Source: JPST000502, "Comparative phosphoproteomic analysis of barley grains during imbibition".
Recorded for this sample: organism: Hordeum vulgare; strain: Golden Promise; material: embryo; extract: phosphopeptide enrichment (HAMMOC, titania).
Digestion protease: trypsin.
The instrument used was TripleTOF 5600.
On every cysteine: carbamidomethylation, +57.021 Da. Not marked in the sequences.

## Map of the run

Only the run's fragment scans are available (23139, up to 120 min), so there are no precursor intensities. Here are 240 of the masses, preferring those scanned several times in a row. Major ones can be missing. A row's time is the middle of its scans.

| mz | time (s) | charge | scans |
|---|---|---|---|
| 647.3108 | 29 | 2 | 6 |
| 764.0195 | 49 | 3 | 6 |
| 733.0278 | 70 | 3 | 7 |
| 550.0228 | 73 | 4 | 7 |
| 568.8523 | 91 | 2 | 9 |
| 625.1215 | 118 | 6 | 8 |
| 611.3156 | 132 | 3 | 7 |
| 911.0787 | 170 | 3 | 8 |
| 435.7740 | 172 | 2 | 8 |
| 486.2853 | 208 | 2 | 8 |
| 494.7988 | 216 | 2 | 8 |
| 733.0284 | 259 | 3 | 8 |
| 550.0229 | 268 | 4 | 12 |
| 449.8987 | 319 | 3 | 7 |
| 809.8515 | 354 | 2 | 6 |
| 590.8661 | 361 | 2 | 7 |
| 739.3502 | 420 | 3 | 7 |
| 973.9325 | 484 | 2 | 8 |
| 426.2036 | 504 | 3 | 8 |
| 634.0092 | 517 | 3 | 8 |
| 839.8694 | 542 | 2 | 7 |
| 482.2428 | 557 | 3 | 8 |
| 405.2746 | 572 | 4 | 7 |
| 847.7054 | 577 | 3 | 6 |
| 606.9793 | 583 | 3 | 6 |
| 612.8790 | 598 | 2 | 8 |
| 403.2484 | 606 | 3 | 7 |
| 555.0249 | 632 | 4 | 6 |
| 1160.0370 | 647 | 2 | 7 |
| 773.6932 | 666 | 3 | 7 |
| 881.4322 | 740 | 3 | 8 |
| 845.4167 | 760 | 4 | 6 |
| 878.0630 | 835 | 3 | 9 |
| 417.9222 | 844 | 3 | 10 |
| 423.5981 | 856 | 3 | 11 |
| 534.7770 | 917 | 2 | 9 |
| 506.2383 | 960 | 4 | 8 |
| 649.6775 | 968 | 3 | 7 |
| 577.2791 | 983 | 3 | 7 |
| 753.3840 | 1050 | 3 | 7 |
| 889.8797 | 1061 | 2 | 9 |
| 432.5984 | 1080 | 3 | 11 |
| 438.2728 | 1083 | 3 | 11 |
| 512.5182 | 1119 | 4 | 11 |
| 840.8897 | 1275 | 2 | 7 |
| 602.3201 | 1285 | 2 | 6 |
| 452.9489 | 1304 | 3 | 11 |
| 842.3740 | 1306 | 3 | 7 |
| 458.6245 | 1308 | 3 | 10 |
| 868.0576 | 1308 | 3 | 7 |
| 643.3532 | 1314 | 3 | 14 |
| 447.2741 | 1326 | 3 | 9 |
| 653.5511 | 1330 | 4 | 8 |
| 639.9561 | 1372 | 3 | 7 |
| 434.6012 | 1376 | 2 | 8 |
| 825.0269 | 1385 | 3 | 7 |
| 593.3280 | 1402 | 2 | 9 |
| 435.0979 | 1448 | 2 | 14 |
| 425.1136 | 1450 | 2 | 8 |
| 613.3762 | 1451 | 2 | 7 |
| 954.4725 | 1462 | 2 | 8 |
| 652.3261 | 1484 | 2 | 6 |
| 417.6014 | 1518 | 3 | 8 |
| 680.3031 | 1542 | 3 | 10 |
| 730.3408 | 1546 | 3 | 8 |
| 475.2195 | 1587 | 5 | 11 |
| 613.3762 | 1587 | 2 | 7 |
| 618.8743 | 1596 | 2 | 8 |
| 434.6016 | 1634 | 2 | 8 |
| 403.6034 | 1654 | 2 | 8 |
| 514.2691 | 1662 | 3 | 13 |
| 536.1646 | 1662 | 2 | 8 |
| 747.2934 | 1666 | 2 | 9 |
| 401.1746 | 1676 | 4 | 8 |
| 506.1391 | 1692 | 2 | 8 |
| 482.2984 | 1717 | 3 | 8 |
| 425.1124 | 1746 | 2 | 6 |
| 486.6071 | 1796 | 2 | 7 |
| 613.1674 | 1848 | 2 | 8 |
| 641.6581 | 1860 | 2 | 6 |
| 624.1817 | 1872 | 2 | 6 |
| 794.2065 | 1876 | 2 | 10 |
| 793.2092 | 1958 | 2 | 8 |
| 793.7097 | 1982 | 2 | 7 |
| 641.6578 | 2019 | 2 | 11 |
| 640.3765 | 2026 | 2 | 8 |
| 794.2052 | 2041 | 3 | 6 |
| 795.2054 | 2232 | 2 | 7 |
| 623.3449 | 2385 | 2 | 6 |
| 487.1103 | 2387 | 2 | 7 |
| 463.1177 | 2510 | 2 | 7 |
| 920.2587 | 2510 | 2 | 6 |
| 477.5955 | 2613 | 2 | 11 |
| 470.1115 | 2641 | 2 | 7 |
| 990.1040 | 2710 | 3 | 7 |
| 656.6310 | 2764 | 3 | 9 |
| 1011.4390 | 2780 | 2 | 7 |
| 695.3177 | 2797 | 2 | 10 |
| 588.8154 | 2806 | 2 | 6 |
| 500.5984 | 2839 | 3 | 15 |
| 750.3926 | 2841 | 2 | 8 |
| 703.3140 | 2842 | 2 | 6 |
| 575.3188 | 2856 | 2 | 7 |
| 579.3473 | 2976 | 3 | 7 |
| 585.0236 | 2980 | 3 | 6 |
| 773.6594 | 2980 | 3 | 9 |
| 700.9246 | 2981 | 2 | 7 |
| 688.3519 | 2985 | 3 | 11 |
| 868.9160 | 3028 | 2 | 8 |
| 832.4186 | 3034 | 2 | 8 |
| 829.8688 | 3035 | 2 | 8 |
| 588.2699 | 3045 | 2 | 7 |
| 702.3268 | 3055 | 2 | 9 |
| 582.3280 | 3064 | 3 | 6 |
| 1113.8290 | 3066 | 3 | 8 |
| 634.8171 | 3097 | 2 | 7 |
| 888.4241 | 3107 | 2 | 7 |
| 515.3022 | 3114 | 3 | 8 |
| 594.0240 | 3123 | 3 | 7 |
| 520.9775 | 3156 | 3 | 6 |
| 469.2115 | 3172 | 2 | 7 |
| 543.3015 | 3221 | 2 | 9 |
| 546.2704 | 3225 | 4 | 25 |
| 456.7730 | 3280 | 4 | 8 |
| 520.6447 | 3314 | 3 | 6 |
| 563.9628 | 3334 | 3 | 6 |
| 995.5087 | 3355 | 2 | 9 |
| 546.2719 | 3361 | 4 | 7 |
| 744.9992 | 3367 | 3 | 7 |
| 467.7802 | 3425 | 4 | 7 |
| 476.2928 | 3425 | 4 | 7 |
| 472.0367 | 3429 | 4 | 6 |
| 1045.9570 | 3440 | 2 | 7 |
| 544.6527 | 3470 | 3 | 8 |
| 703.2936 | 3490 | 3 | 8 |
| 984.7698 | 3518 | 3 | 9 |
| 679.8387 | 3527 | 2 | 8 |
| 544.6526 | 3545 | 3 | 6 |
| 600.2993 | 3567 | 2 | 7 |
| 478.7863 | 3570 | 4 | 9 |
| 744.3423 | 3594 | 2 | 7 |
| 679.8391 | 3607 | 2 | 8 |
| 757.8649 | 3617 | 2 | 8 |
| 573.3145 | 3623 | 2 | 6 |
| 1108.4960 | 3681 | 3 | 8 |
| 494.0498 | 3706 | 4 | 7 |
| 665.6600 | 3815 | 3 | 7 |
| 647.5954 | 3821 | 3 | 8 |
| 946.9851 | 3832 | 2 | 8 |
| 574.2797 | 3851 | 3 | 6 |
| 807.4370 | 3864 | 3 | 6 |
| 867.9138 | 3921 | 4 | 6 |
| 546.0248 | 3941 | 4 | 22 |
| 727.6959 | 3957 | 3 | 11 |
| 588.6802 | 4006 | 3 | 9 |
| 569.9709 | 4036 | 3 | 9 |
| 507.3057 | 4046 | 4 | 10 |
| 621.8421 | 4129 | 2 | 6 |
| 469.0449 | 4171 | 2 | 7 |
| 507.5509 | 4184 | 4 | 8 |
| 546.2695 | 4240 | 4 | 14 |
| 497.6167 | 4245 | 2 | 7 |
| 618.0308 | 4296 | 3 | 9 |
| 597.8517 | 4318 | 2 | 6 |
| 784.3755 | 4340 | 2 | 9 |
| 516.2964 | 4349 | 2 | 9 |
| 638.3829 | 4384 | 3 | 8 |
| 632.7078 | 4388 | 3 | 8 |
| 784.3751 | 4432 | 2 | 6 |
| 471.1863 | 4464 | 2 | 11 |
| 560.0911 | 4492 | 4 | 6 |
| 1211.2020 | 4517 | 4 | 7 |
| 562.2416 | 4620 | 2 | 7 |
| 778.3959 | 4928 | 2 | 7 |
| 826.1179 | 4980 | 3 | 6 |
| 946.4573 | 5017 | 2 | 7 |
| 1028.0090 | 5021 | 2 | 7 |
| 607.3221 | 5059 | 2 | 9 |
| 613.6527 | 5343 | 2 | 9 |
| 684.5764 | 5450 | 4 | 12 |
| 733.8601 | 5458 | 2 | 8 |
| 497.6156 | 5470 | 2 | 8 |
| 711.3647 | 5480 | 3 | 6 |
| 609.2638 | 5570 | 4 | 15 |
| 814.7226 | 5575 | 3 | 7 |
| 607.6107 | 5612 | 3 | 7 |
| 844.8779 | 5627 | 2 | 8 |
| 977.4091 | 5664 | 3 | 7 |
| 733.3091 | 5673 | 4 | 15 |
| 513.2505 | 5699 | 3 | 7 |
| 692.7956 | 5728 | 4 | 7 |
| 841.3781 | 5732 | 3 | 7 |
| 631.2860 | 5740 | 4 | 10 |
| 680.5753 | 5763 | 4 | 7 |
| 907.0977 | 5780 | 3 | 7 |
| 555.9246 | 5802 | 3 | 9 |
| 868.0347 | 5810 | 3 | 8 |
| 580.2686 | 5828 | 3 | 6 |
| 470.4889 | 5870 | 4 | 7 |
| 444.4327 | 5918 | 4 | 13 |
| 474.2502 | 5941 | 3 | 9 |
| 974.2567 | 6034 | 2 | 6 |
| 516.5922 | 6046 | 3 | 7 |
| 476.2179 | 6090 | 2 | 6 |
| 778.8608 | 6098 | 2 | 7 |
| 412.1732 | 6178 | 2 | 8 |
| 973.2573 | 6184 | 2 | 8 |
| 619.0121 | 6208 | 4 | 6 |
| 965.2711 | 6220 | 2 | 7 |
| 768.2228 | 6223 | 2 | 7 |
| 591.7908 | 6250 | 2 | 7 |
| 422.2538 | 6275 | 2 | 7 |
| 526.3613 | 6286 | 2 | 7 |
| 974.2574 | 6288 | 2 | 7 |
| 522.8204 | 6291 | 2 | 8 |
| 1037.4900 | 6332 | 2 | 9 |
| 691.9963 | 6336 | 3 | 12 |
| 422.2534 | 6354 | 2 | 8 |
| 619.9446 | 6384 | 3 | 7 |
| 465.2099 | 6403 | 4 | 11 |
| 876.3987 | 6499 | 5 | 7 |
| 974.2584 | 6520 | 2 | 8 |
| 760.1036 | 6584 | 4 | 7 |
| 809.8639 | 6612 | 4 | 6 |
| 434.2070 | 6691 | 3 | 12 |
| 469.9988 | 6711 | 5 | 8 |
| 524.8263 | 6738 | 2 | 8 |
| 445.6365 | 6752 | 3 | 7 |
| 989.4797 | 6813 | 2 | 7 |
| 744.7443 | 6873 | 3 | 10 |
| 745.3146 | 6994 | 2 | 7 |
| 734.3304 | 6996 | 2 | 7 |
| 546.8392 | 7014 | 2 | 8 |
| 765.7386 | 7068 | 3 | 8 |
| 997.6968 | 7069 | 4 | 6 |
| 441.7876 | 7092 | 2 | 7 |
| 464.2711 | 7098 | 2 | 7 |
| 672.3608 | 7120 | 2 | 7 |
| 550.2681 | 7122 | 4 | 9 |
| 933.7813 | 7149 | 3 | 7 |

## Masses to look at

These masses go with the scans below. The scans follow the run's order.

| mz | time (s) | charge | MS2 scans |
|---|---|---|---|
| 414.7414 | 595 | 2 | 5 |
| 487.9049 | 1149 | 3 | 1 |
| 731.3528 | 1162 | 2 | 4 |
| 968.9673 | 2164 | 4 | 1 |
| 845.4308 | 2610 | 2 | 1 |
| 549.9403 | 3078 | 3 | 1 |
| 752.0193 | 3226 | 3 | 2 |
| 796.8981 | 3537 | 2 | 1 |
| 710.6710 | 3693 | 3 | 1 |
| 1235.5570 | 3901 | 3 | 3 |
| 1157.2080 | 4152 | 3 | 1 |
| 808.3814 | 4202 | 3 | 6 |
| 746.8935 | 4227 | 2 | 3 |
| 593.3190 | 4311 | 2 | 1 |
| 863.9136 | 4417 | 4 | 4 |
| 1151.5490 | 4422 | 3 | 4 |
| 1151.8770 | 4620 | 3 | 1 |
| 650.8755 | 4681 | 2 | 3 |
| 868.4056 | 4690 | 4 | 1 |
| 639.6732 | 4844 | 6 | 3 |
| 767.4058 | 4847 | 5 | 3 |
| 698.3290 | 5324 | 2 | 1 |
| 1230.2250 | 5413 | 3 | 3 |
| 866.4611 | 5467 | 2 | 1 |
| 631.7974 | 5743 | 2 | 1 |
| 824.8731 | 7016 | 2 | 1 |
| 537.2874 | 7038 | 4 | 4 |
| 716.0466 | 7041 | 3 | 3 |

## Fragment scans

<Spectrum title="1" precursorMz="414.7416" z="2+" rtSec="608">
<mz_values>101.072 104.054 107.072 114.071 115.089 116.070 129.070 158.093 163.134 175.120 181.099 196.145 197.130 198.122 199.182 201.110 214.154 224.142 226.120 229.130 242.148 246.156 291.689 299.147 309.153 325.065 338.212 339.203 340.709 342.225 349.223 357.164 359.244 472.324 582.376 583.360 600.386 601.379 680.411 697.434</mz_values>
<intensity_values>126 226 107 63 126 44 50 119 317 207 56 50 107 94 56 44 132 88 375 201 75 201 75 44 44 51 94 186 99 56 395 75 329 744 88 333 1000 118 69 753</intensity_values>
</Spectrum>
Possible sequences: {"MPQLIAR": "99%"}
What each peak is: {"600.386": "y5", "697.434": "y6", "472.324": "y4", "349.223": "y6^2", "226.120": "int. PQ", "583.360": "y5-NH3", "359.244": "y3", "104.054": "immonium M", "175.120": "y1", "229.130": "y2-NH3", "246.156": "y2", "339.203": "int. PQL", "101.072": "immonium Q", "158.093": "y1-NH3", "340.709": "y6-NH3^2", "357.164": "b3", "680.411": "y6-NH3"}

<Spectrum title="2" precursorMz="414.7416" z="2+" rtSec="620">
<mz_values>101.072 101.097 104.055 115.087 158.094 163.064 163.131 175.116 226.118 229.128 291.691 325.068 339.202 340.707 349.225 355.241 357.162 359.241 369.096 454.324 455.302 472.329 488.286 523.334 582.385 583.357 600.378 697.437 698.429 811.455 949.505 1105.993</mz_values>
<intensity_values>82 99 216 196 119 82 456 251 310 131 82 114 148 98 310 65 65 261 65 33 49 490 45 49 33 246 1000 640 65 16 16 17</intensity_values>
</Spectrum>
Same precursor as scan 1 and at about the same time. The peaks in common include scan 1's b3, y1, y3, y4, y5, y6 and y6^2.
Possible sequences: {"MPQLIAR": "99%"}
What each peak is: {"600.378": "y5", "697.437": "y6", "472.329": "y4", "226.118": "int. PQ", "349.225": "y6^2", "359.241": "y3", "175.116": "y1", "583.357": "y5-NH3", "104.055": "immonium M", "339.202": "int. PQL", "229.128": "y2-NH3", "158.094": "y1-NH3", "340.707": "y6-NH3^2", "101.072": "immonium Q", "357.162": "b3", "455.302": "y4-NH3"}

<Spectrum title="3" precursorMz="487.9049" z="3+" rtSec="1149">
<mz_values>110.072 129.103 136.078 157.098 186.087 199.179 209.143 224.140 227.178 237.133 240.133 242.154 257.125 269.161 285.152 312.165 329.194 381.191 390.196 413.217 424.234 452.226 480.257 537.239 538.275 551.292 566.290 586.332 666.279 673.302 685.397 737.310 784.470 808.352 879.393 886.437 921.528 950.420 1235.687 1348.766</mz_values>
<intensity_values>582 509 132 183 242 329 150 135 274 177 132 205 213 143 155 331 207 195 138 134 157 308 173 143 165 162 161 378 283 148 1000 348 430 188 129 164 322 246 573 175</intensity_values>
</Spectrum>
Possible sequences: {"GVANAVAAAAEM[Oxidation]NEK": "99%"}
What each peak is: {"129.103": "a2", "737.310": "y6", "666.279": "y5", "950.420": "y9", "257.125": "int. ANA", "808.352": "y7", "157.098": "b2", "566.290": "b7-NH3", "537.239": "y4", "390.196": "y3", "413.217": "b5", "879.393": "y8"}

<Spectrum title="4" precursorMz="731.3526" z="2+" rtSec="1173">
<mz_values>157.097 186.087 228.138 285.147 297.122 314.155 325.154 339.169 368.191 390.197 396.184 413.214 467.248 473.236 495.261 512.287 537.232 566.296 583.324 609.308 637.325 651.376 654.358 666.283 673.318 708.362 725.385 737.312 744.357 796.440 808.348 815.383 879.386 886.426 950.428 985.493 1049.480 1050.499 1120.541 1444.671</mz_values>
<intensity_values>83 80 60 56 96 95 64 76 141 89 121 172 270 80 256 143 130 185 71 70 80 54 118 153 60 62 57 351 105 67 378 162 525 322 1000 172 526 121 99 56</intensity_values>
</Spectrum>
The same neutral mass as scan 3, in a different charge state and at about the same time. Shared peaks include that scan's b5, y3, y4, y5, y6, y7, y8 and y9.
Possible sequences: {"GVANAVAAAAEM[Oxidation]NEK": "99%"}
What each peak is: {"950.428": "y9", "1049.480": "y10", "879.386": "y8", "808.348": "y7", "737.312": "y6", "886.426": "y9-CH4SO", "495.261": "b6-NH3", "566.296": "b7-NH3", "413.214": "b5", "985.493": "y10-CH4SO", "815.383": "y8-CH4SO", "666.283": "y5", "512.287": "b6", "537.232": "y4", "396.184": "b5-NH3", "654.358": "b8", "744.357": "y7-CH4SO", "1120.541": "y11", "390.197": "y3", "157.097": "b2", "473.236": "y4-CH4SO", "186.087": "int. AN", "637.325": "b8-NH3", "583.324": "b7", "796.440": "b10", "325.154": "b4-NH3", "708.362": "b9-NH3", "228.138": "b3", "673.318": "y6-CH4SO", "725.385": "b9"}

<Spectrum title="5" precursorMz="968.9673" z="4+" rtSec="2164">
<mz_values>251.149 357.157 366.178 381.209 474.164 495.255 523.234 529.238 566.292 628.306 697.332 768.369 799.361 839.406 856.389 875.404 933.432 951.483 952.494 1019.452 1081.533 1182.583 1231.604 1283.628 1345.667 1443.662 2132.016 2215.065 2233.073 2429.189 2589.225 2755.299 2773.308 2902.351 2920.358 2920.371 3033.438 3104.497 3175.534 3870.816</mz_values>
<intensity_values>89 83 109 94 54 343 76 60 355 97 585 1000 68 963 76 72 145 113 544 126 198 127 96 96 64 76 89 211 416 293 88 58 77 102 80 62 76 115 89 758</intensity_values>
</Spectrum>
Possible sequences: {"IHDYVGNGYVILFSHPGDFTPVCTTELAAMANYAK as its M+1 isotope": "99%"}
What each peak is: {"768.369": "y7", "839.406": "y8", "697.332": "y6", "952.494": "y9", "2233.073": "b20", "566.292": "y5", "495.255": "y4", "2429.189": "b22", "2215.065": "b20-H2O", "1081.533": "y10", "1182.583": "y11", "1019.452": "b9", "3104.497": "b28", "366.178": "b3", "2902.351": "b26-H2O", "628.306": "b5", "1283.628": "y12", "1231.604": "b11", "381.209": "y3", "3175.534": "b29", "2132.016": "b19", "251.149": "b2", "2589.225": "b23", "357.157": "int. PVC", "2920.358": "b26", "2773.308": "b25-H2O", "3033.438": "b27", "856.389": "b8", "1443.662": "y13", "799.361": "b7", "529.238": "b4"}

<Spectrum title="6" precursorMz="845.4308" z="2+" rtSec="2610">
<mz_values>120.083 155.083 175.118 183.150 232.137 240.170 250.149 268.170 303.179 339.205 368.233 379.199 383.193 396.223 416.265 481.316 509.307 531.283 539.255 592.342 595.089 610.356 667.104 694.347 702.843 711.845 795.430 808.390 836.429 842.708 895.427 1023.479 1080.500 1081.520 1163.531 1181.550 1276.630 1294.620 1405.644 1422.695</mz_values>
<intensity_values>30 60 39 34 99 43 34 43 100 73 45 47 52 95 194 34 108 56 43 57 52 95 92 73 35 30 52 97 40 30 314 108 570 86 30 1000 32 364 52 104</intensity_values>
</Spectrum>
Possible sequences: {"GPIQLTGQSNYDLAGR": "99%"}
What each peak is: {"1181.550": "y11", "1080.500": "y10", "1294.620": "y12", "895.427": "y8", "416.265": "y4", "509.307": "b5", "1023.479": "y9", "1422.695": "y13", "303.179": "y3", "232.137": "y2", "808.390": "y7", "610.356": "b6", "396.223": "b4", "694.347": "y6", "155.083": "b2", "592.342": "b6-H2O", "531.283": "y5", "795.430": "b8", "1405.644": "y13-NH3", "379.199": "b4-NH3", "240.170": "a3", "268.170": "b3", "836.429": "p-H2O^2", "175.118": "y1", "702.843": "y13-H2O^2", "1276.630": "y12-H2O", "711.845": "y13^2", "1163.531": "y11-H2O"}

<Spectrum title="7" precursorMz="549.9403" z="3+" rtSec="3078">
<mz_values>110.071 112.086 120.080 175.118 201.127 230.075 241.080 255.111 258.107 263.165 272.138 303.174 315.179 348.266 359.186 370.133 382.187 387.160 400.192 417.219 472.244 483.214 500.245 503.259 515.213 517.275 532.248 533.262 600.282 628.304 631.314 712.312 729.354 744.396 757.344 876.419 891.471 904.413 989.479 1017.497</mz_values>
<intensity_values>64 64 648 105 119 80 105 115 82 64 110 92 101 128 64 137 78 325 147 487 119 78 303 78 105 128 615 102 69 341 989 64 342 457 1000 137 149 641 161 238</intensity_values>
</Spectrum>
Possible sequences: {"DRDIQEFLVDNQR": "99%"}
What each peak is: {"757.344": "b6", "631.314": "y5", "120.080": "immonium F", "904.413": "b7", "532.248": "y4", "417.219": "y3", "744.396": "y6", "729.354": "a6", "628.304": "b5", "387.160": "b3", "500.245": "b4", "1017.497": "b8", "891.471": "y7", "400.192": "y3-NH3", "370.133": "b3-NH3", "876.419": "a7", "255.111": "b2-NH3", "272.138": "b2", "175.118": "y1", "303.174": "y2", "258.107": "int. QE", "230.075": "int. DN", "483.214": "b4-NH3", "112.086": "immonium R-NH3"}

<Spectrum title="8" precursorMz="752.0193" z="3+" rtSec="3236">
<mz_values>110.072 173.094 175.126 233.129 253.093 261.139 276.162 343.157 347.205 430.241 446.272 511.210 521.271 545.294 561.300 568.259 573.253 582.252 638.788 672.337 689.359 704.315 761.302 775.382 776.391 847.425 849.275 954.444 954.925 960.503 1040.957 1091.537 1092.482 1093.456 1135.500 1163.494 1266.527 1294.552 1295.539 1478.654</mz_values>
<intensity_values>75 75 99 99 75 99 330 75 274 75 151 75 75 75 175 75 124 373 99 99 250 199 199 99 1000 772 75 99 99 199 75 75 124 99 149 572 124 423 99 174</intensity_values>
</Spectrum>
Possible sequences: {"ADRDESSPYAAMLASQDVATR": "99%"}
What each peak is: {"776.391": "y7", "847.425": "y8", "1163.494": "b11", "1294.552": "b12", "582.252": "b11^2", "276.162": "y2", "347.205": "y3", "689.359": "y6", "704.315": "b13^2", "761.302": "b7", "960.503": "y9", "561.300": "y5", "1478.654": "b14", "446.272": "y4", "1135.500": "a11", "573.253": "b11-H2O^2", "672.337": "y6-NH3", "173.094": "int. AT", "511.210": "b9^2", "1091.537": "y10"}

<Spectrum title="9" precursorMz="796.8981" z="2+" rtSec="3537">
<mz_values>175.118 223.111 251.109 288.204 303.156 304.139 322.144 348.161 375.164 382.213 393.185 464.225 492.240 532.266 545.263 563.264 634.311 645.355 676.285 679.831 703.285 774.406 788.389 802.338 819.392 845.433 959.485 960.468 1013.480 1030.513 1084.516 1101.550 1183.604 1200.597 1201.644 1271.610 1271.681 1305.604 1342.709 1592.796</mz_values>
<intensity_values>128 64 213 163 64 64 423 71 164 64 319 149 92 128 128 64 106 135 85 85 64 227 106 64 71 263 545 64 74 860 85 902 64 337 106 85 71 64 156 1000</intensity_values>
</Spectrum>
Possible sequences: {"SYAAVAANAEIEDLR": "99%"}
What each peak is: {"1592.796": "p", "1101.550": "y10", "1030.513": "y9", "959.485": "y8", "322.144": "b3", "845.433": "y7", "774.406": "y6", "375.164": "b4-H2O", "288.204": "y2", "1342.709": "y13", "645.355": "y5", "175.118": "y1", "532.266": "y4", "545.263": "b6-H2O", "634.311": "b7", "788.389": "p-NH3^2", "492.240": "b5", "1084.516": "y10-NH3", "1013.480": "y9-NH3", "819.392": "b9", "1271.681": "y12", "223.111": "a2", "1183.604": "y11-NH3", "1305.604": "b13"}

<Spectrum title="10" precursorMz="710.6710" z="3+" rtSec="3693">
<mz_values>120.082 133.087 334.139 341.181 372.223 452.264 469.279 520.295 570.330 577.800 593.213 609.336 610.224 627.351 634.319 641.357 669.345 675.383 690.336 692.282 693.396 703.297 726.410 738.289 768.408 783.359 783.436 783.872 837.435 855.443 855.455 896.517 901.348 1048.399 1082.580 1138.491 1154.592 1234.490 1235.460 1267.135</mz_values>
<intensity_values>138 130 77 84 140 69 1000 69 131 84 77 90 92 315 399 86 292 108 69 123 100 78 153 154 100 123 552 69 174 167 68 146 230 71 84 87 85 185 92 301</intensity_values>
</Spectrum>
Possible sequences: {"NYM[Oxidation]NAQYFGEIGVGTPPQK": "99%"}
What each peak is: {"469.279": "y4", "783.436": "y8", "627.351": "y6", "901.348": "b7", "1234.490": "b10", "738.289": "b6", "726.410": "y7", "896.517": "y9", "372.223": "y3", "120.082": "immonium F", "570.330": "y5", "610.224": "b5", "609.336": "y6-H2O", "1082.580": "y11", "593.213": "b5-NH3", "334.139": "int. FGE", "1048.399": "b8"}

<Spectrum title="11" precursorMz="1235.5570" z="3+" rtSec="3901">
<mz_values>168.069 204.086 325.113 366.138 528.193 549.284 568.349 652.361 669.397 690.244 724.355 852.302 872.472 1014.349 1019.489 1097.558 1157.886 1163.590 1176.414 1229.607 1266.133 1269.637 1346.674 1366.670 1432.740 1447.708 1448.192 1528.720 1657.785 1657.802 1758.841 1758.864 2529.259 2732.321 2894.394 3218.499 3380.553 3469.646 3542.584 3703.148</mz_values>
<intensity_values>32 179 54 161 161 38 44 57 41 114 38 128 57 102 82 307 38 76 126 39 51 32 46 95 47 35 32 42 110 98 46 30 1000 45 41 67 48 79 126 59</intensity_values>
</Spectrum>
Possible sequences: {"VAVAN[Glycan:HexNAc2Hex6]ITPGSM[Oxidation]TAPYLNTQSFK": "90%"}
What each peak is: {"2529.259": "Y1", "1097.558": "y9", "204.086": "oxonium HexNAc", "528.193": "oxonium Hex2HexNAc", "366.138": "oxonium HexHexNAc", "1657.785": "y15", "1366.670": "Y2^2", "1019.489": "Y4^3", "1163.590": "Y0^2", "3218.499": "Y5", "652.361": "b7-NH3", "1758.841": "y16", "2732.321": "Y2", "568.349": "b6", "1528.720": "Y4^2", "669.397": "b7", "2894.394": "Y3", "1229.607": "b13", "724.355": "y6", "549.284": "y9^2", "1447.708": "Y3^2", "1269.637": "y11", "168.069": "oxonium HexNAc-2H2O"}

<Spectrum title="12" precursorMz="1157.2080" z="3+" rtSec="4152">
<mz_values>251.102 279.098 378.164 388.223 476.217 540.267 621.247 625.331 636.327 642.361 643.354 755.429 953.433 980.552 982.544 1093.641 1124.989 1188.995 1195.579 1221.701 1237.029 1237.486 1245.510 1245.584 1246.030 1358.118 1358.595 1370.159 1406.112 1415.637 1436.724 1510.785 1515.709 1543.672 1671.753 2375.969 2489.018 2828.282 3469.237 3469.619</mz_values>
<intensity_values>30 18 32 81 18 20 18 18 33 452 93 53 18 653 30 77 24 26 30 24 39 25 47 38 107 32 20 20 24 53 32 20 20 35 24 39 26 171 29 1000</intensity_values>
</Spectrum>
Possible sequences: {"SQM[Oxidation]LQQSSCHVLQQQCCQ[Deamidated]QLPQIPEQIR": "40%", "SQM[Oxidation]LQQSSCHVLQQQCCQ[Deamidated]QLPQIPEQLR": "40%", "SQM[Oxidation]LQQSSCHVLQQQ[Deamidated]CCQQLPQIPEQIR": "5%", "anything else": "15%"}
What each peak is, assuming the first: {"3469.619": "p", "980.552": "y8", "642.361": "y5", "2828.282": "b23", "1093.641": "y9", "755.429": "y6", "1415.637": "b12", "1237.029": "b20-NH3^2", "1543.672": "b13", "1188.995": "b19^2", "1671.753": "b14", "1221.701": "y10", "1406.112": "b23-NH3^2", "1510.785": "y12", "1515.709": "a13", "476.217": "b4", "625.331": "y5-NH3"}

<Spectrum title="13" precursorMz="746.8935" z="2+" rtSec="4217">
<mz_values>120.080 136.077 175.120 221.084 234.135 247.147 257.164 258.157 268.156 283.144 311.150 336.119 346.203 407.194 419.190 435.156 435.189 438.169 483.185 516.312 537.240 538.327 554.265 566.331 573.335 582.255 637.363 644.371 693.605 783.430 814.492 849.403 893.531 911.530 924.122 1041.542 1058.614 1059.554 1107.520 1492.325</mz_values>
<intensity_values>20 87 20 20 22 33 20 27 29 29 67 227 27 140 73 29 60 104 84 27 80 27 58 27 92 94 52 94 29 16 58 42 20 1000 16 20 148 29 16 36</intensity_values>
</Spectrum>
Possible sequences: {"YGDVFPAVAGGLAQK": "99%"}
What each peak is: {"911.530": "y10", "336.119": "b3", "1058.614": "y11", "407.194": "a4", "582.255": "b5", "644.371": "y7", "573.335": "y6", "136.077": "immonium Y", "419.190": "int. GDVF", "435.189": "b4", "814.492": "y9", "849.403": "b8", "516.312": "y5", "346.203": "y3", "120.080": "immonium F"}

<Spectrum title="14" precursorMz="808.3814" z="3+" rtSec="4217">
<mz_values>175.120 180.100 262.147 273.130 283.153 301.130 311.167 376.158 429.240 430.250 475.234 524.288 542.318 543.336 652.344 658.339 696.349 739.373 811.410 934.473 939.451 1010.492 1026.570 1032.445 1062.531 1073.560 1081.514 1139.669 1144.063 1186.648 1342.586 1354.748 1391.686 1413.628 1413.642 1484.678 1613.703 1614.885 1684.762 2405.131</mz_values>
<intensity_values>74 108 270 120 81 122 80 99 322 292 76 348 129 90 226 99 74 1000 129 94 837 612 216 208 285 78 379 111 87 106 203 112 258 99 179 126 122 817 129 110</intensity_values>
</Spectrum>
Possible sequences: {"LTSES[Phospho]PTHVPAAAAAEASQYVSR": "55%", "LTS[Phospho]ESPTHVPAAAAAEASQYVSR": "15%", "LT[Phospho]SESPTHVPAAAAAEASQYVSR": "10%", "LTSESPT[Phospho]HVPAAAAAEASQYVSR": "5%"}
The peaks do not settle the modification site.
What each peak is, assuming the first: {"739.373": "y6", "939.451": "y8", "1010.492": "y9", "1081.514": "y10", "524.288": "y4", "262.147": "y2", "1391.686": "y14", "652.344": "y5", "1032.445": "b9", "1342.586": "b13", "1413.642": "b14", "1684.762": "b17", "1484.678": "b15", "1613.703": "b16", "658.339": "b14-H3PO4^2", "934.473": "b9-H3PO4", "175.120": "y1", "696.349": "y14^2"}

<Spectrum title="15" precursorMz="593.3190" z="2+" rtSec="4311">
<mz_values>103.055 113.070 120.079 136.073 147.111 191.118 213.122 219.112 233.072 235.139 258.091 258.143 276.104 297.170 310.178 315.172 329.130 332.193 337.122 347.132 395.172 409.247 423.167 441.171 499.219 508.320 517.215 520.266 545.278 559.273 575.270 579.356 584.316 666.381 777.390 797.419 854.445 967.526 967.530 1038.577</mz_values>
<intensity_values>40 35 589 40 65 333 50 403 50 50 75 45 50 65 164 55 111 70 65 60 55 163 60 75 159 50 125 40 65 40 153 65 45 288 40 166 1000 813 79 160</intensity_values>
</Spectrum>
Possible sequences: {"FALGMSAVVYK": "99%"}
What each peak is: {"854.445": "y8", "120.079": "immonium F", "219.112": "b2", "191.118": "a2", "666.381": "y6", "797.419": "y7", "310.178": "y2", "409.247": "y3", "1038.577": "y10", "967.530": "y9", "258.091": "int. GMS-H2O", "332.193": "b3", "147.111": "y1", "579.356": "y5", "276.104": "int. GMS", "508.320": "y4", "258.143": "int. SAV", "584.316": "p-H2O^2", "520.266": "b5", "136.073": "immonium Y", "777.390": "b8"}

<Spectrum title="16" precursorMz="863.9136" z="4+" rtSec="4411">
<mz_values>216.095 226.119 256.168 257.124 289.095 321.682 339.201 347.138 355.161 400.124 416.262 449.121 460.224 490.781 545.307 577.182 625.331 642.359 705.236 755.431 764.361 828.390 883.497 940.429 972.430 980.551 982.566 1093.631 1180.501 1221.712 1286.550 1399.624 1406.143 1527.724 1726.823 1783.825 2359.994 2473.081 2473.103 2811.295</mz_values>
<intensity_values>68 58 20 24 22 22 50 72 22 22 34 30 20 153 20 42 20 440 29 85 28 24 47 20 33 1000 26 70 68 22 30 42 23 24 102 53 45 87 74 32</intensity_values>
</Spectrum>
Possible sequences: {"SQMLQQSSCHVLQQQCCQQLPQIPEQIR": "50%", "SQMLQQSSCHVLQQQCCQQLPQIPEQLR": "50%"}
These differ only by I and L, which have the same mass.
What each peak is, assuming the first: {"980.551": "y8", "642.359": "y5", "490.781": "y8^2", "1726.823": "p^2", "2473.081": "b20", "755.431": "y6", "347.138": "b3", "1093.631": "y9", "216.095": "b2", "1180.501": "b19^2", "226.119": "int. PQ", "1783.825": "b15", "339.201": "int. QLP", "883.497": "y7", "2359.994": "b19", "577.182": "int. QQCC", "1399.624": "b12", "416.262": "y3", "972.430": "b16^2", "2811.295": "b23", "1286.550": "b11", "764.361": "b13^2", "257.124": "int. QQ", "828.390": "b14^2", "1527.724": "b13", "1406.143": "b23^2", "289.095": "int. QC", "321.682": "y5^2", "355.161": "int. PEQ", "1221.712": "y10", "625.331": "y5-NH3", "460.224": "b4", "545.307": "y4"}

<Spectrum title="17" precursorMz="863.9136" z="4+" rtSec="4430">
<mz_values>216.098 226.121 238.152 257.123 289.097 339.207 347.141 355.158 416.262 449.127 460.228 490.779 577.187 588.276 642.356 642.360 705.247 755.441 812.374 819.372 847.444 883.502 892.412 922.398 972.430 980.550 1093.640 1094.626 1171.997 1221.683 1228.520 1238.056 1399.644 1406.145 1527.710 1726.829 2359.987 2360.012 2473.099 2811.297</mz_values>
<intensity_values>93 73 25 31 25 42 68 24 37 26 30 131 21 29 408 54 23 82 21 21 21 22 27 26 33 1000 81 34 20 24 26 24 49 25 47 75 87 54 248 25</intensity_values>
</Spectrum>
Possible sequences: {"SQMLQQSSCHVLQQQCCQQLPQIPEQIR": "50%", "SQMLQQSSCHVLQQQCCQQLPQIPEQLR": "50%"}
These differ only by I and L, which have the same mass.
What each peak is, assuming the first: {"980.550": "y8", "642.356": "y5", "2473.099": "b20", "490.779": "y8^2", "216.098": "b2", "755.441": "y6", "1093.640": "y9", "1726.829": "p^2", "226.121": "int. PQ", "347.141": "b3", "2360.012": "b19", "1399.644": "b12", "1527.710": "b13", "416.262": "y3", "972.430": "b16^2", "257.123": "int. QQ", "460.228": "b4", "588.276": "b5", "892.412": "b15^2", "449.127": "int. QCC", "1228.520": "b20-NH3^2", "2811.297": "b23", "289.097": "int. QC", "1406.145": "b23^2", "1221.683": "y10", "883.502": "y7", "577.187": "int. QQCC", "819.372": "b14-H2O^2", "1171.997": "b19-NH3^2"}

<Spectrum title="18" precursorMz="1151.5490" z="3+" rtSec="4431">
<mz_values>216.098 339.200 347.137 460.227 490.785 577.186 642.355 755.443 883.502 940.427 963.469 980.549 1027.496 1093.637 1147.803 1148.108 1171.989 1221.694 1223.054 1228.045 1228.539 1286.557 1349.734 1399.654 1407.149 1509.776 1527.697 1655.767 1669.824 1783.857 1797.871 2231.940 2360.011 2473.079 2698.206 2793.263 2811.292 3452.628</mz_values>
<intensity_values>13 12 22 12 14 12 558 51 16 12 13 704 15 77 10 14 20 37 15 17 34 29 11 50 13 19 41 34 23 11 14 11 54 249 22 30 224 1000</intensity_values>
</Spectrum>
Possible sequences: {"SQMLQQSSCHVLQQQCCQQLPQIPEQIR": "50%", "SQMLQQSSCHVLQQQCCQQLPQIPEQLR": "50%"}
These differ only by I and L, which have the same mass.
What each peak is, assuming the first: {"3452.628": "p", "980.549": "y8", "642.355": "y5", "2473.079": "b20", "2811.292": "b23", "1093.637": "y9", "2360.011": "b19", "755.443": "y6", "1399.654": "b12", "1527.697": "b13", "1221.694": "y10", "1228.539": "b20-NH3^2", "1655.767": "b14", "2793.263": "b23-H2O", "1286.557": "b11", "1669.824": "y13", "347.137": "b3", "2698.206": "b22", "1171.989": "b19-NH3^2", "1509.776": "y12", "1228.045": "b20-H2O^2", "883.502": "y7", "1027.496": "y16^2", "490.785": "y8^2", "1797.871": "y14", "216.098": "b2", "963.469": "y15^2", "339.200": "int. QLP", "460.227": "b4", "577.186": "int. QQCC", "2231.940": "b18", "1349.734": "y11"}

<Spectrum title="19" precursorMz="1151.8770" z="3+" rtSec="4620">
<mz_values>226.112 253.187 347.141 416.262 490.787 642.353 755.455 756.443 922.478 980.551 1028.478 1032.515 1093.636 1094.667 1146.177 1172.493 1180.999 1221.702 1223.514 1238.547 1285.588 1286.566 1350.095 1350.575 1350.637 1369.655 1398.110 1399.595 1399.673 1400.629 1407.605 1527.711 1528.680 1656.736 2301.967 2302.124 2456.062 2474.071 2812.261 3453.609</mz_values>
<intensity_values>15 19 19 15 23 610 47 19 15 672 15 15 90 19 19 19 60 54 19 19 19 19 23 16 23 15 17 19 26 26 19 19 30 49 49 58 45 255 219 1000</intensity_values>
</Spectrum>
Possible sequences: {"SQMLQQSSCHVLQQ[Deamidated]QCCQQLPQIPEQIR": "35%", "SQMLQQSSCHVLQ[Deamidated]QQCCQQLPQIPEQIR": "20%", "SQMLQQSSCHVLQ[Deamidated]QQCCQQLPQIPEQLR": "20%", "anything else": "25%"}
What each peak is, assuming the first: {"3453.609": "p", "980.551": "y8", "642.353": "y5", "2474.071": "b20", "2812.261": "b23", "1093.636": "y9", "1180.999": "b19^2", "1221.702": "y10", "1656.736": "b14", "755.455": "y6", "2456.062": "b20-H2O", "1399.673": "b12", "1350.095": "b22^2", "490.787": "y8^2", "347.141": "b3", "1172.493": "b19-NH3^2", "1286.566": "b11", "1527.711": "b13", "1398.110": "b23-NH3^2", "1369.655": "y22^2", "416.262": "y3"}

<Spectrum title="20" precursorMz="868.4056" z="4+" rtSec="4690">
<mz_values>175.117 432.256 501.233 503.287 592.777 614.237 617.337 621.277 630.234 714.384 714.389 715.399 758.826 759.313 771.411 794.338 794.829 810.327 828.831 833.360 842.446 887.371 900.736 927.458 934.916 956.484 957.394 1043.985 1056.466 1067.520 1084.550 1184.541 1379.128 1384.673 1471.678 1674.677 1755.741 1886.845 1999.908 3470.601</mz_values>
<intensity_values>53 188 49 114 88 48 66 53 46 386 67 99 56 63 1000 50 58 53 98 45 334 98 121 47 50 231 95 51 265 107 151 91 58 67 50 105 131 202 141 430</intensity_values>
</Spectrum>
Possible sequences: {"LHFHDCFVQGCDASVLLSGNEQNAGPNAGSLR": "99%"}
What each peak is: {"771.411": "y8", "3470.601": "p", "842.446": "y9", "1056.466": "b8", "956.484": "y10", "1886.845": "b16", "432.256": "y4", "1084.550": "y11", "1999.908": "b17", "1755.741": "b15-H2O", "900.736": "b24^3", "503.287": "y5", "1067.520": "y11-NH3", "1674.677": "b14", "828.831": "b14-H2O^2", "887.371": "b15^2", "957.394": "b7", "1184.541": "b9", "592.777": "b9^2", "1384.673": "y14", "714.389": "y7", "617.337": "y6", "1379.128": "b25^2", "175.117": "y1", "810.327": "b6", "621.277": "b10^2", "1043.985": "b18^2", "794.338": "b13^2", "934.916": "b16-H2O^2", "1471.678": "y15"}

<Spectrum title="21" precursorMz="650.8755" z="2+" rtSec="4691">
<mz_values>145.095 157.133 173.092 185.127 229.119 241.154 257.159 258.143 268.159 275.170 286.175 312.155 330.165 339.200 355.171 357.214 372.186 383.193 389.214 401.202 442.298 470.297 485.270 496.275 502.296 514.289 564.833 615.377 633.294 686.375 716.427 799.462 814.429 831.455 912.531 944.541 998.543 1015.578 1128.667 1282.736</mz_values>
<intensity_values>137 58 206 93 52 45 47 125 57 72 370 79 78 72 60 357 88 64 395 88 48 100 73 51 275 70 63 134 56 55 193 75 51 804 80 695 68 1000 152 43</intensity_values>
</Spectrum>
Possible sequences: {"TAIAIDTILNQK": "99%"}
What each peak is: {"1015.578": "y9", "831.455": "y7", "944.541": "y8", "389.214": "y3", "286.175": "b3", "357.214": "b4", "502.296": "y4", "173.092": "b2", "716.427": "y6", "1128.667": "y10", "145.095": "a2", "615.377": "y5", "258.143": "y2-NH3", "470.297": "b5", "185.127": "int. AI", "372.186": "y3-NH3", "401.202": "int. AIDT", "912.531": "b9", "312.155": "int. IDT-H2O", "330.165": "int. IDT", "799.462": "b8", "485.270": "y4-NH3", "339.200": "b4-H2O", "275.170": "y2", "998.543": "y9-NH3", "564.833": "y10^2", "157.133": "int. AI-CO", "686.375": "b7", "229.119": "int. ID", "814.429": "y7-NH3", "442.298": "a5", "257.159": "y2-H2O"}

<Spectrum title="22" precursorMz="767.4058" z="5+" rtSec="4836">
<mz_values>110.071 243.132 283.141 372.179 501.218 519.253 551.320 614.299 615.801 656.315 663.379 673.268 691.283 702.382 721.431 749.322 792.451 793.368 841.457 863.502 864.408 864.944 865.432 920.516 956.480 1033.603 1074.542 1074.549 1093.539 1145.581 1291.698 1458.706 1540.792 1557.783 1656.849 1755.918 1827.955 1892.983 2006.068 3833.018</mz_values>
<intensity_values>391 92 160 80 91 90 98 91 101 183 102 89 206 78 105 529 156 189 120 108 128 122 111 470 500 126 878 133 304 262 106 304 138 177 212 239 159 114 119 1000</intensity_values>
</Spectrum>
Possible sequences: {"RLIANASDDHHLDVVVHLVSTPANLAPLAHHQTDR": "99%"}
What each peak is: {"3833.018": "p", "1074.542": "y9", "956.480": "b9", "110.071": "immonium H", "1093.539": "b10", "1458.706": "b13", "1145.581": "y10", "1755.918": "b16", "1656.849": "b15", "793.368": "y6", "656.315": "y5", "1557.783": "b14", "283.141": "int. PAN", "1827.955": "y17", "792.451": "y22^3", "1540.792": "y14", "864.408": "y7", "864.944": "y16^2", "841.457": "b8", "2006.068": "b18", "1892.983": "b17", "615.801": "b11^2", "551.320": "b5-NH3", "519.253": "y4", "702.382": "b19^3"}
Probably co-isolated: IEEELGAAAVYAGLK (2+), giving b2 243.132, b3 372.179, b4 501.218, y7 721.431, y9 863.502, y10 920.516, y11 1033.603, y13 1291.698

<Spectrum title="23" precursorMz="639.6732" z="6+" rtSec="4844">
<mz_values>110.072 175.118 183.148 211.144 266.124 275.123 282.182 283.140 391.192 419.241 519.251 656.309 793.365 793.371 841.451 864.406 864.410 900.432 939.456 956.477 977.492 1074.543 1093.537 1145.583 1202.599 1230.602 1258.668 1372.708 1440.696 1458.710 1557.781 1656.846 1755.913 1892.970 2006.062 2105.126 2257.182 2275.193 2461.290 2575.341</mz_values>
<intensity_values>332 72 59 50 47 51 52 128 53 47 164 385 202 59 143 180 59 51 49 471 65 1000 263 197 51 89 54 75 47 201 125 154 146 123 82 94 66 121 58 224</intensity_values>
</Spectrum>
The same neutral mass as scan 22, in a different charge state and at about the same time. The peaks in common include that scan's b17, b18, y4, y5, y6, y7, y9 and y10.
Possible sequences: {"RLIANASDDHHLDVVVHLVSTPANLAPLAHHQTDR": "99%"}
What each peak is: {"1074.543": "y9", "956.477": "b9", "656.309": "y5", "110.072": "immonium H", "1093.537": "b10", "2575.341": "b24", "1458.710": "b13", "1145.583": "y10", "864.406": "y7", "519.251": "y4", "1656.846": "b15", "1755.913": "b16", "841.451": "b8", "283.140": "int. PAN", "1557.781": "b14", "1892.970": "b17", "2275.193": "b21-H2O", "2105.126": "b19", "1230.602": "b11", "2006.062": "b18", "1372.708": "y12", "175.118": "y1", "977.492": "y8", "183.148": "int. PL-CO", "793.371": "y6", "2461.290": "b23", "1258.668": "y11", "391.192": "y3", "282.182": "int. LAP", "275.123": "int. HH", "1202.599": "a11", "211.144": "int. PL", "939.456": "b9-NH3", "266.124": "int. HQ", "419.241": "int. PLAH", "1440.696": "b13-H2O"}

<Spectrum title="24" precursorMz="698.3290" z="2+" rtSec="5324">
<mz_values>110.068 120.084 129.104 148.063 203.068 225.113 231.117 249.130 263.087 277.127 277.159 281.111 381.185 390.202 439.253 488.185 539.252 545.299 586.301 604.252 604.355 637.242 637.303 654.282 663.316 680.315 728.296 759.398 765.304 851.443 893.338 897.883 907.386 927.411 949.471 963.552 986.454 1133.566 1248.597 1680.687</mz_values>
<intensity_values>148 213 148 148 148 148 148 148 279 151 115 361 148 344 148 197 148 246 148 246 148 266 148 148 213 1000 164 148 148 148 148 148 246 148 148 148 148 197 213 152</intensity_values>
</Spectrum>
Possible sequences: {"EFLLQQCTLDE": "98%"}
What each peak is: {"390.202": "b3", "263.087": "y2", "637.242": "y5", "1248.597": "b10", "1133.566": "b9", "148.063": "y1", "759.398": "b6", "765.304": "y6"}

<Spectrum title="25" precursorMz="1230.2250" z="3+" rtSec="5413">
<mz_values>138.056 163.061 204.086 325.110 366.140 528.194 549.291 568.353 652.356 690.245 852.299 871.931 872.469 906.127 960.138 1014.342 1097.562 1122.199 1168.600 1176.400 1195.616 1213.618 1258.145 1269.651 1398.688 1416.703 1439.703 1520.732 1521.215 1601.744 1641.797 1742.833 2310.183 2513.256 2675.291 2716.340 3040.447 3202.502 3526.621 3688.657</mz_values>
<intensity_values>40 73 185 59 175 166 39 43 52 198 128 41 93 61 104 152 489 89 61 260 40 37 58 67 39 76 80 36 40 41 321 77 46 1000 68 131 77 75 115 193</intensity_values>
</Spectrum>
Possible sequences: {"VAVAN[Glycan:HexNAc2Hex6]ITPGSMTAPYLNTQSFK": "90%"}
What each peak is: {"2513.256": "Y1", "1097.562": "y9", "1641.797": "y15", "3688.657": "p", "204.086": "oxonium HexNAc", "366.140": "oxonium HexHexNAc", "528.194": "oxonium Hex2HexNAc", "2716.340": "Y2", "960.138": "Y3^3", "1439.703": "Y3^2", "3040.447": "Y4", "1742.833": "y16", "3202.502": "Y5", "1269.651": "y11", "906.127": "Y2^3", "1168.600": "y10", "652.356": "b7-NH3", "2310.183": "Y0", "568.353": "b6", "1601.744": "Y5^2", "871.931": "y16^2", "1195.616": "b13-H2O", "138.056": "oxonium HexNAc fragment", "549.291": "y9^2", "1213.618": "b13", "1520.732": "Y4^2"}

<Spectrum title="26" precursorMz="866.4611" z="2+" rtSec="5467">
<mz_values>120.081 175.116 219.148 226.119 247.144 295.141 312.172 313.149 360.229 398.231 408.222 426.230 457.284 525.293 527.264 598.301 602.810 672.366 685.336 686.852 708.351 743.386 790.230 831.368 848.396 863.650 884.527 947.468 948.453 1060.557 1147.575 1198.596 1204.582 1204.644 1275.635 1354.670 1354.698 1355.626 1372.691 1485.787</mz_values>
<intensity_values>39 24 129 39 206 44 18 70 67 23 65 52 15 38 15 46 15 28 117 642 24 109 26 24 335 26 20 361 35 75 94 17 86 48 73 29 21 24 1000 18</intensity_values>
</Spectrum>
Possible sequences: {"FVIPAGSIVYSANTHR": "99%"}
What each peak is: {"1372.691": "y13", "686.852": "y13^2", "947.468": "y8", "848.396": "y7", "247.144": "b2", "219.148": "a2", "685.336": "y6", "743.386": "y14^2", "1147.575": "y10", "1060.557": "y9", "1275.635": "y12", "313.149": "int. PAGS", "360.229": "b3", "598.301": "y5", "120.081": "immonium F", "226.119": "int. PAG", "672.366": "b7", "175.116": "y1", "831.368": "y7-NH3", "1354.698": "y13-H2O", "884.527": "b9", "1485.787": "y14", "312.172": "y2", "457.284": "b4", "527.264": "y4", "602.810": "y11^2"}

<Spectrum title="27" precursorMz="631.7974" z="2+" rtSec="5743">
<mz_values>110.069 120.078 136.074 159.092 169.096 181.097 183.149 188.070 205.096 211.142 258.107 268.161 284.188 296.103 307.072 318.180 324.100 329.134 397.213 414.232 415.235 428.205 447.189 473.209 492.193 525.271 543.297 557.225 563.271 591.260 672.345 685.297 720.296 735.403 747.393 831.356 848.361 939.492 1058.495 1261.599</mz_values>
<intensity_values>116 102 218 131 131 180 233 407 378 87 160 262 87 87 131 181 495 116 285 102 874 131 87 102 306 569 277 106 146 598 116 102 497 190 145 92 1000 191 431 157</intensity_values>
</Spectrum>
Possible sequences: {"YCPAVEQPLW": "99%"}
What each peak is: {"848.361": "b7", "415.235": "y3", "591.260": "b5", "720.296": "b6", "324.100": "b2", "1058.495": "b9", "205.096": "y1", "492.193": "b4", "543.297": "y4", "183.149": "int. PL-CO", "136.074": "immonium Y", "939.492": "y8", "318.180": "y2", "258.107": "int. EQ", "159.092": "immonium W", "169.096": "int. PA", "672.345": "y5", "211.142": "int. PL", "296.103": "a2"}

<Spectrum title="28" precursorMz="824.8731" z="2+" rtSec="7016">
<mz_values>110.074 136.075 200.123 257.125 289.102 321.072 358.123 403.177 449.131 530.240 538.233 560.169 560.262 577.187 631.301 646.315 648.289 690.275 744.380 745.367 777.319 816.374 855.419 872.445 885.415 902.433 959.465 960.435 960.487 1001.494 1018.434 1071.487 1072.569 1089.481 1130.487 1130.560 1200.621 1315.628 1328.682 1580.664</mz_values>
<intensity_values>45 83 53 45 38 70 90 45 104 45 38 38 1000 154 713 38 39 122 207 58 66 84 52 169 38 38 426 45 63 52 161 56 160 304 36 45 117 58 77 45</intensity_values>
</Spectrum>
Possible sequences: {"CCQQLSQIAPQCR": "99%"}
What each peak is: {"560.262": "y4", "631.301": "y5", "959.465": "y8", "1089.481": "b9", "744.380": "y6", "872.445": "y7", "1018.434": "b8", "1072.569": "y9", "577.187": "b4", "690.275": "b5", "1200.621": "y10", "449.131": "b3", "1328.682": "y11", "321.072": "b2", "1071.487": "b9-H2O", "855.419": "y7-NH3", "257.125": "int. QQ", "530.240": "int. CQQL", "560.169": "b4-NH3"}

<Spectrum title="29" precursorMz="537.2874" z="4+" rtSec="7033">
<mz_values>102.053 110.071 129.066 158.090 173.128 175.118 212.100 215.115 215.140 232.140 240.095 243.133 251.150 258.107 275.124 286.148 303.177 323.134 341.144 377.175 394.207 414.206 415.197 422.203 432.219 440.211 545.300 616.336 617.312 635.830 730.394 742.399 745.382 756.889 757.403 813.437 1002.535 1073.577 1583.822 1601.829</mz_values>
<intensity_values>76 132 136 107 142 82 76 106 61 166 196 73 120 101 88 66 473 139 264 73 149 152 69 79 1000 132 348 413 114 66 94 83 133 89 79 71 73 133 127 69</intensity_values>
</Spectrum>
Possible sequences: {"EQTVAGTLHHLTLEALEAGR": "90%"}
What each peak is: {"432.219": "y4", "303.177": "y3", "616.336": "y6", "545.300": "y5", "341.144": "b3-H2O", "240.095": "b2-H2O", "232.140": "y2", "414.206": "y4-H2O", "129.066": "int. AG", "745.382": "y7", "110.071": "immonium H", "440.211": "b4-H2O", "1583.822": "b15-H2O", "251.150": "int. LH", "158.090": "y1-NH3", "215.115": "y2-NH3", "258.107": "b2", "730.394": "y13^2", "756.889": "b14-H2O^2", "275.124": "int. HH", "175.118": "y1", "102.053": "a1", "243.133": "int. LE", "1601.829": "b15", "415.197": "y4-NH3", "286.148": "y3-NH3", "635.830": "b12-H2O^2", "215.140": "int. TL"}

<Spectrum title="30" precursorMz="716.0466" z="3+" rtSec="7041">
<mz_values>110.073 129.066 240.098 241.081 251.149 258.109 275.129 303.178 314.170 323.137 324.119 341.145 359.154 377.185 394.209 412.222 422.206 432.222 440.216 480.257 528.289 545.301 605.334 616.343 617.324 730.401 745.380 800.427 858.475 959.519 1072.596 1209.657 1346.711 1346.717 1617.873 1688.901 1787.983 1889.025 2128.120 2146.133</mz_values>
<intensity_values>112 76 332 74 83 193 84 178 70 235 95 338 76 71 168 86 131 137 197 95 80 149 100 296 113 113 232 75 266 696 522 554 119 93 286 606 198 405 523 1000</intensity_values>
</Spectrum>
Same neutral mass as scan 29, at another charge and at about the same time. Recurring here: that scan's b2, y3, y4, y5, y6, y7 and y13^2.
Possible sequences: {"EQTVAGTLHHLTLEALEAGR": "99%"}
What each peak is: {"2146.133": "p", "959.519": "y9", "1688.901": "y16", "1209.657": "y11", "1072.596": "y10", "1889.025": "y18", "341.145": "b3-H2O", "240.098": "b2-H2O", "616.343": "y6", "1617.873": "y15", "858.475": "y8", "745.380": "y7", "1787.983": "y17", "440.216": "b4-H2O", "258.109": "b2", "303.178": "y3", "545.301": "y5", "432.222": "y4", "730.401": "y13^2", "110.073": "immonium H", "605.334": "y11^2", "480.257": "y9^2", "1346.717": "y12", "251.149": "int. LH", "528.289": "y10-NH3^2", "359.154": "b3", "129.066": "int. AG", "800.427": "b8", "241.081": "b2-NH3", "314.170": "int. LEA"}

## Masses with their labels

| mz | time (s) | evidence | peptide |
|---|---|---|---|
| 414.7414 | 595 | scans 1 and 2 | MPQLIAR |
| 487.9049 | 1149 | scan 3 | GVANAVAAAAEM[Oxidation]NEK |
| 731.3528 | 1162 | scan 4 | GVANAVAAAAEM[Oxidation]NEK |
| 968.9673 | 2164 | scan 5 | IHDYVGNGYVILFSHPGDFTPVCTTELAAMANYAK as its M+1 isotope |
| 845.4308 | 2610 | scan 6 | GPIQLTGQSNYDLAGR |
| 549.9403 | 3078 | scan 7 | DRDIQEFLVDNQR |
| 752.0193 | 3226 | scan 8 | ADRDESSPYAAMLASQDVATR |
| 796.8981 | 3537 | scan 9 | SYAAVAANAEIEDLR |
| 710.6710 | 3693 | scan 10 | NYM[Oxidation]NAQYFGEIGVGTPPQK |
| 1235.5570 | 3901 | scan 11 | VAVAN[Glycan:HexNAc2Hex6]ITPGSM[Oxidation]TAPYLNTQSFK |
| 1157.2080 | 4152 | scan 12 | SQM[Oxidation]LQQSSCHVLQQQCCQ[Deamidated]QLPQIPEQIR (site uncertain) |
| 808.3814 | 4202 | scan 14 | LTSES[Phospho]PTHVPAAAAAEASQYVSR (site uncertain) |
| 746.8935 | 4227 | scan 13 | YGDVFPAVAGGLAQK |
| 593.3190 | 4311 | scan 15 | FALGMSAVVYK |
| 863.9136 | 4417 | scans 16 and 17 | SQMLQQSSCHVLQQQCCQQLPQIPEQIR (I or L uncertain) |
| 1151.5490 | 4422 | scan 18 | SQMLQQSSCHVLQQQCCQQLPQIPEQIR (I or L uncertain) |
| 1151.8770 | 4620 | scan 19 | SQMLQQSSCHVLQQ[Deamidated]QCCQQLPQIPEQIR (only a guess) |
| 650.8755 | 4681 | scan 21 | TAIAIDTILNQK |
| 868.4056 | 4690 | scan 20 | LHFHDCFVQGCDASVLLSGNEQNAGPNAGSLR |
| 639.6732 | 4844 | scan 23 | RLIANASDDHHLDVVVHLVSTPANLAPLAHHQTDR |
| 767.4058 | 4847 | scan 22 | RLIANASDDHHLDVVVHLVSTPANLAPLAHHQTDR |
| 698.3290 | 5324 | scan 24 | EFLLQQCTLDE |
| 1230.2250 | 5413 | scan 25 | VAVAN[Glycan:HexNAc2Hex6]ITPGSMTAPYLNTQSFK |
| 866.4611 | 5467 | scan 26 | FVIPAGSIVYSANTHR |
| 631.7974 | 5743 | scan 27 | YCPAVEQPLW |
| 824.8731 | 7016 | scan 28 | CCQQLSQIAPQCR |
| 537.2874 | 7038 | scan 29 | EQTVAGTLHHLTLEALEAGR |
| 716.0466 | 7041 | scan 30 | EQTVAGTLHHLTLEALEAGR |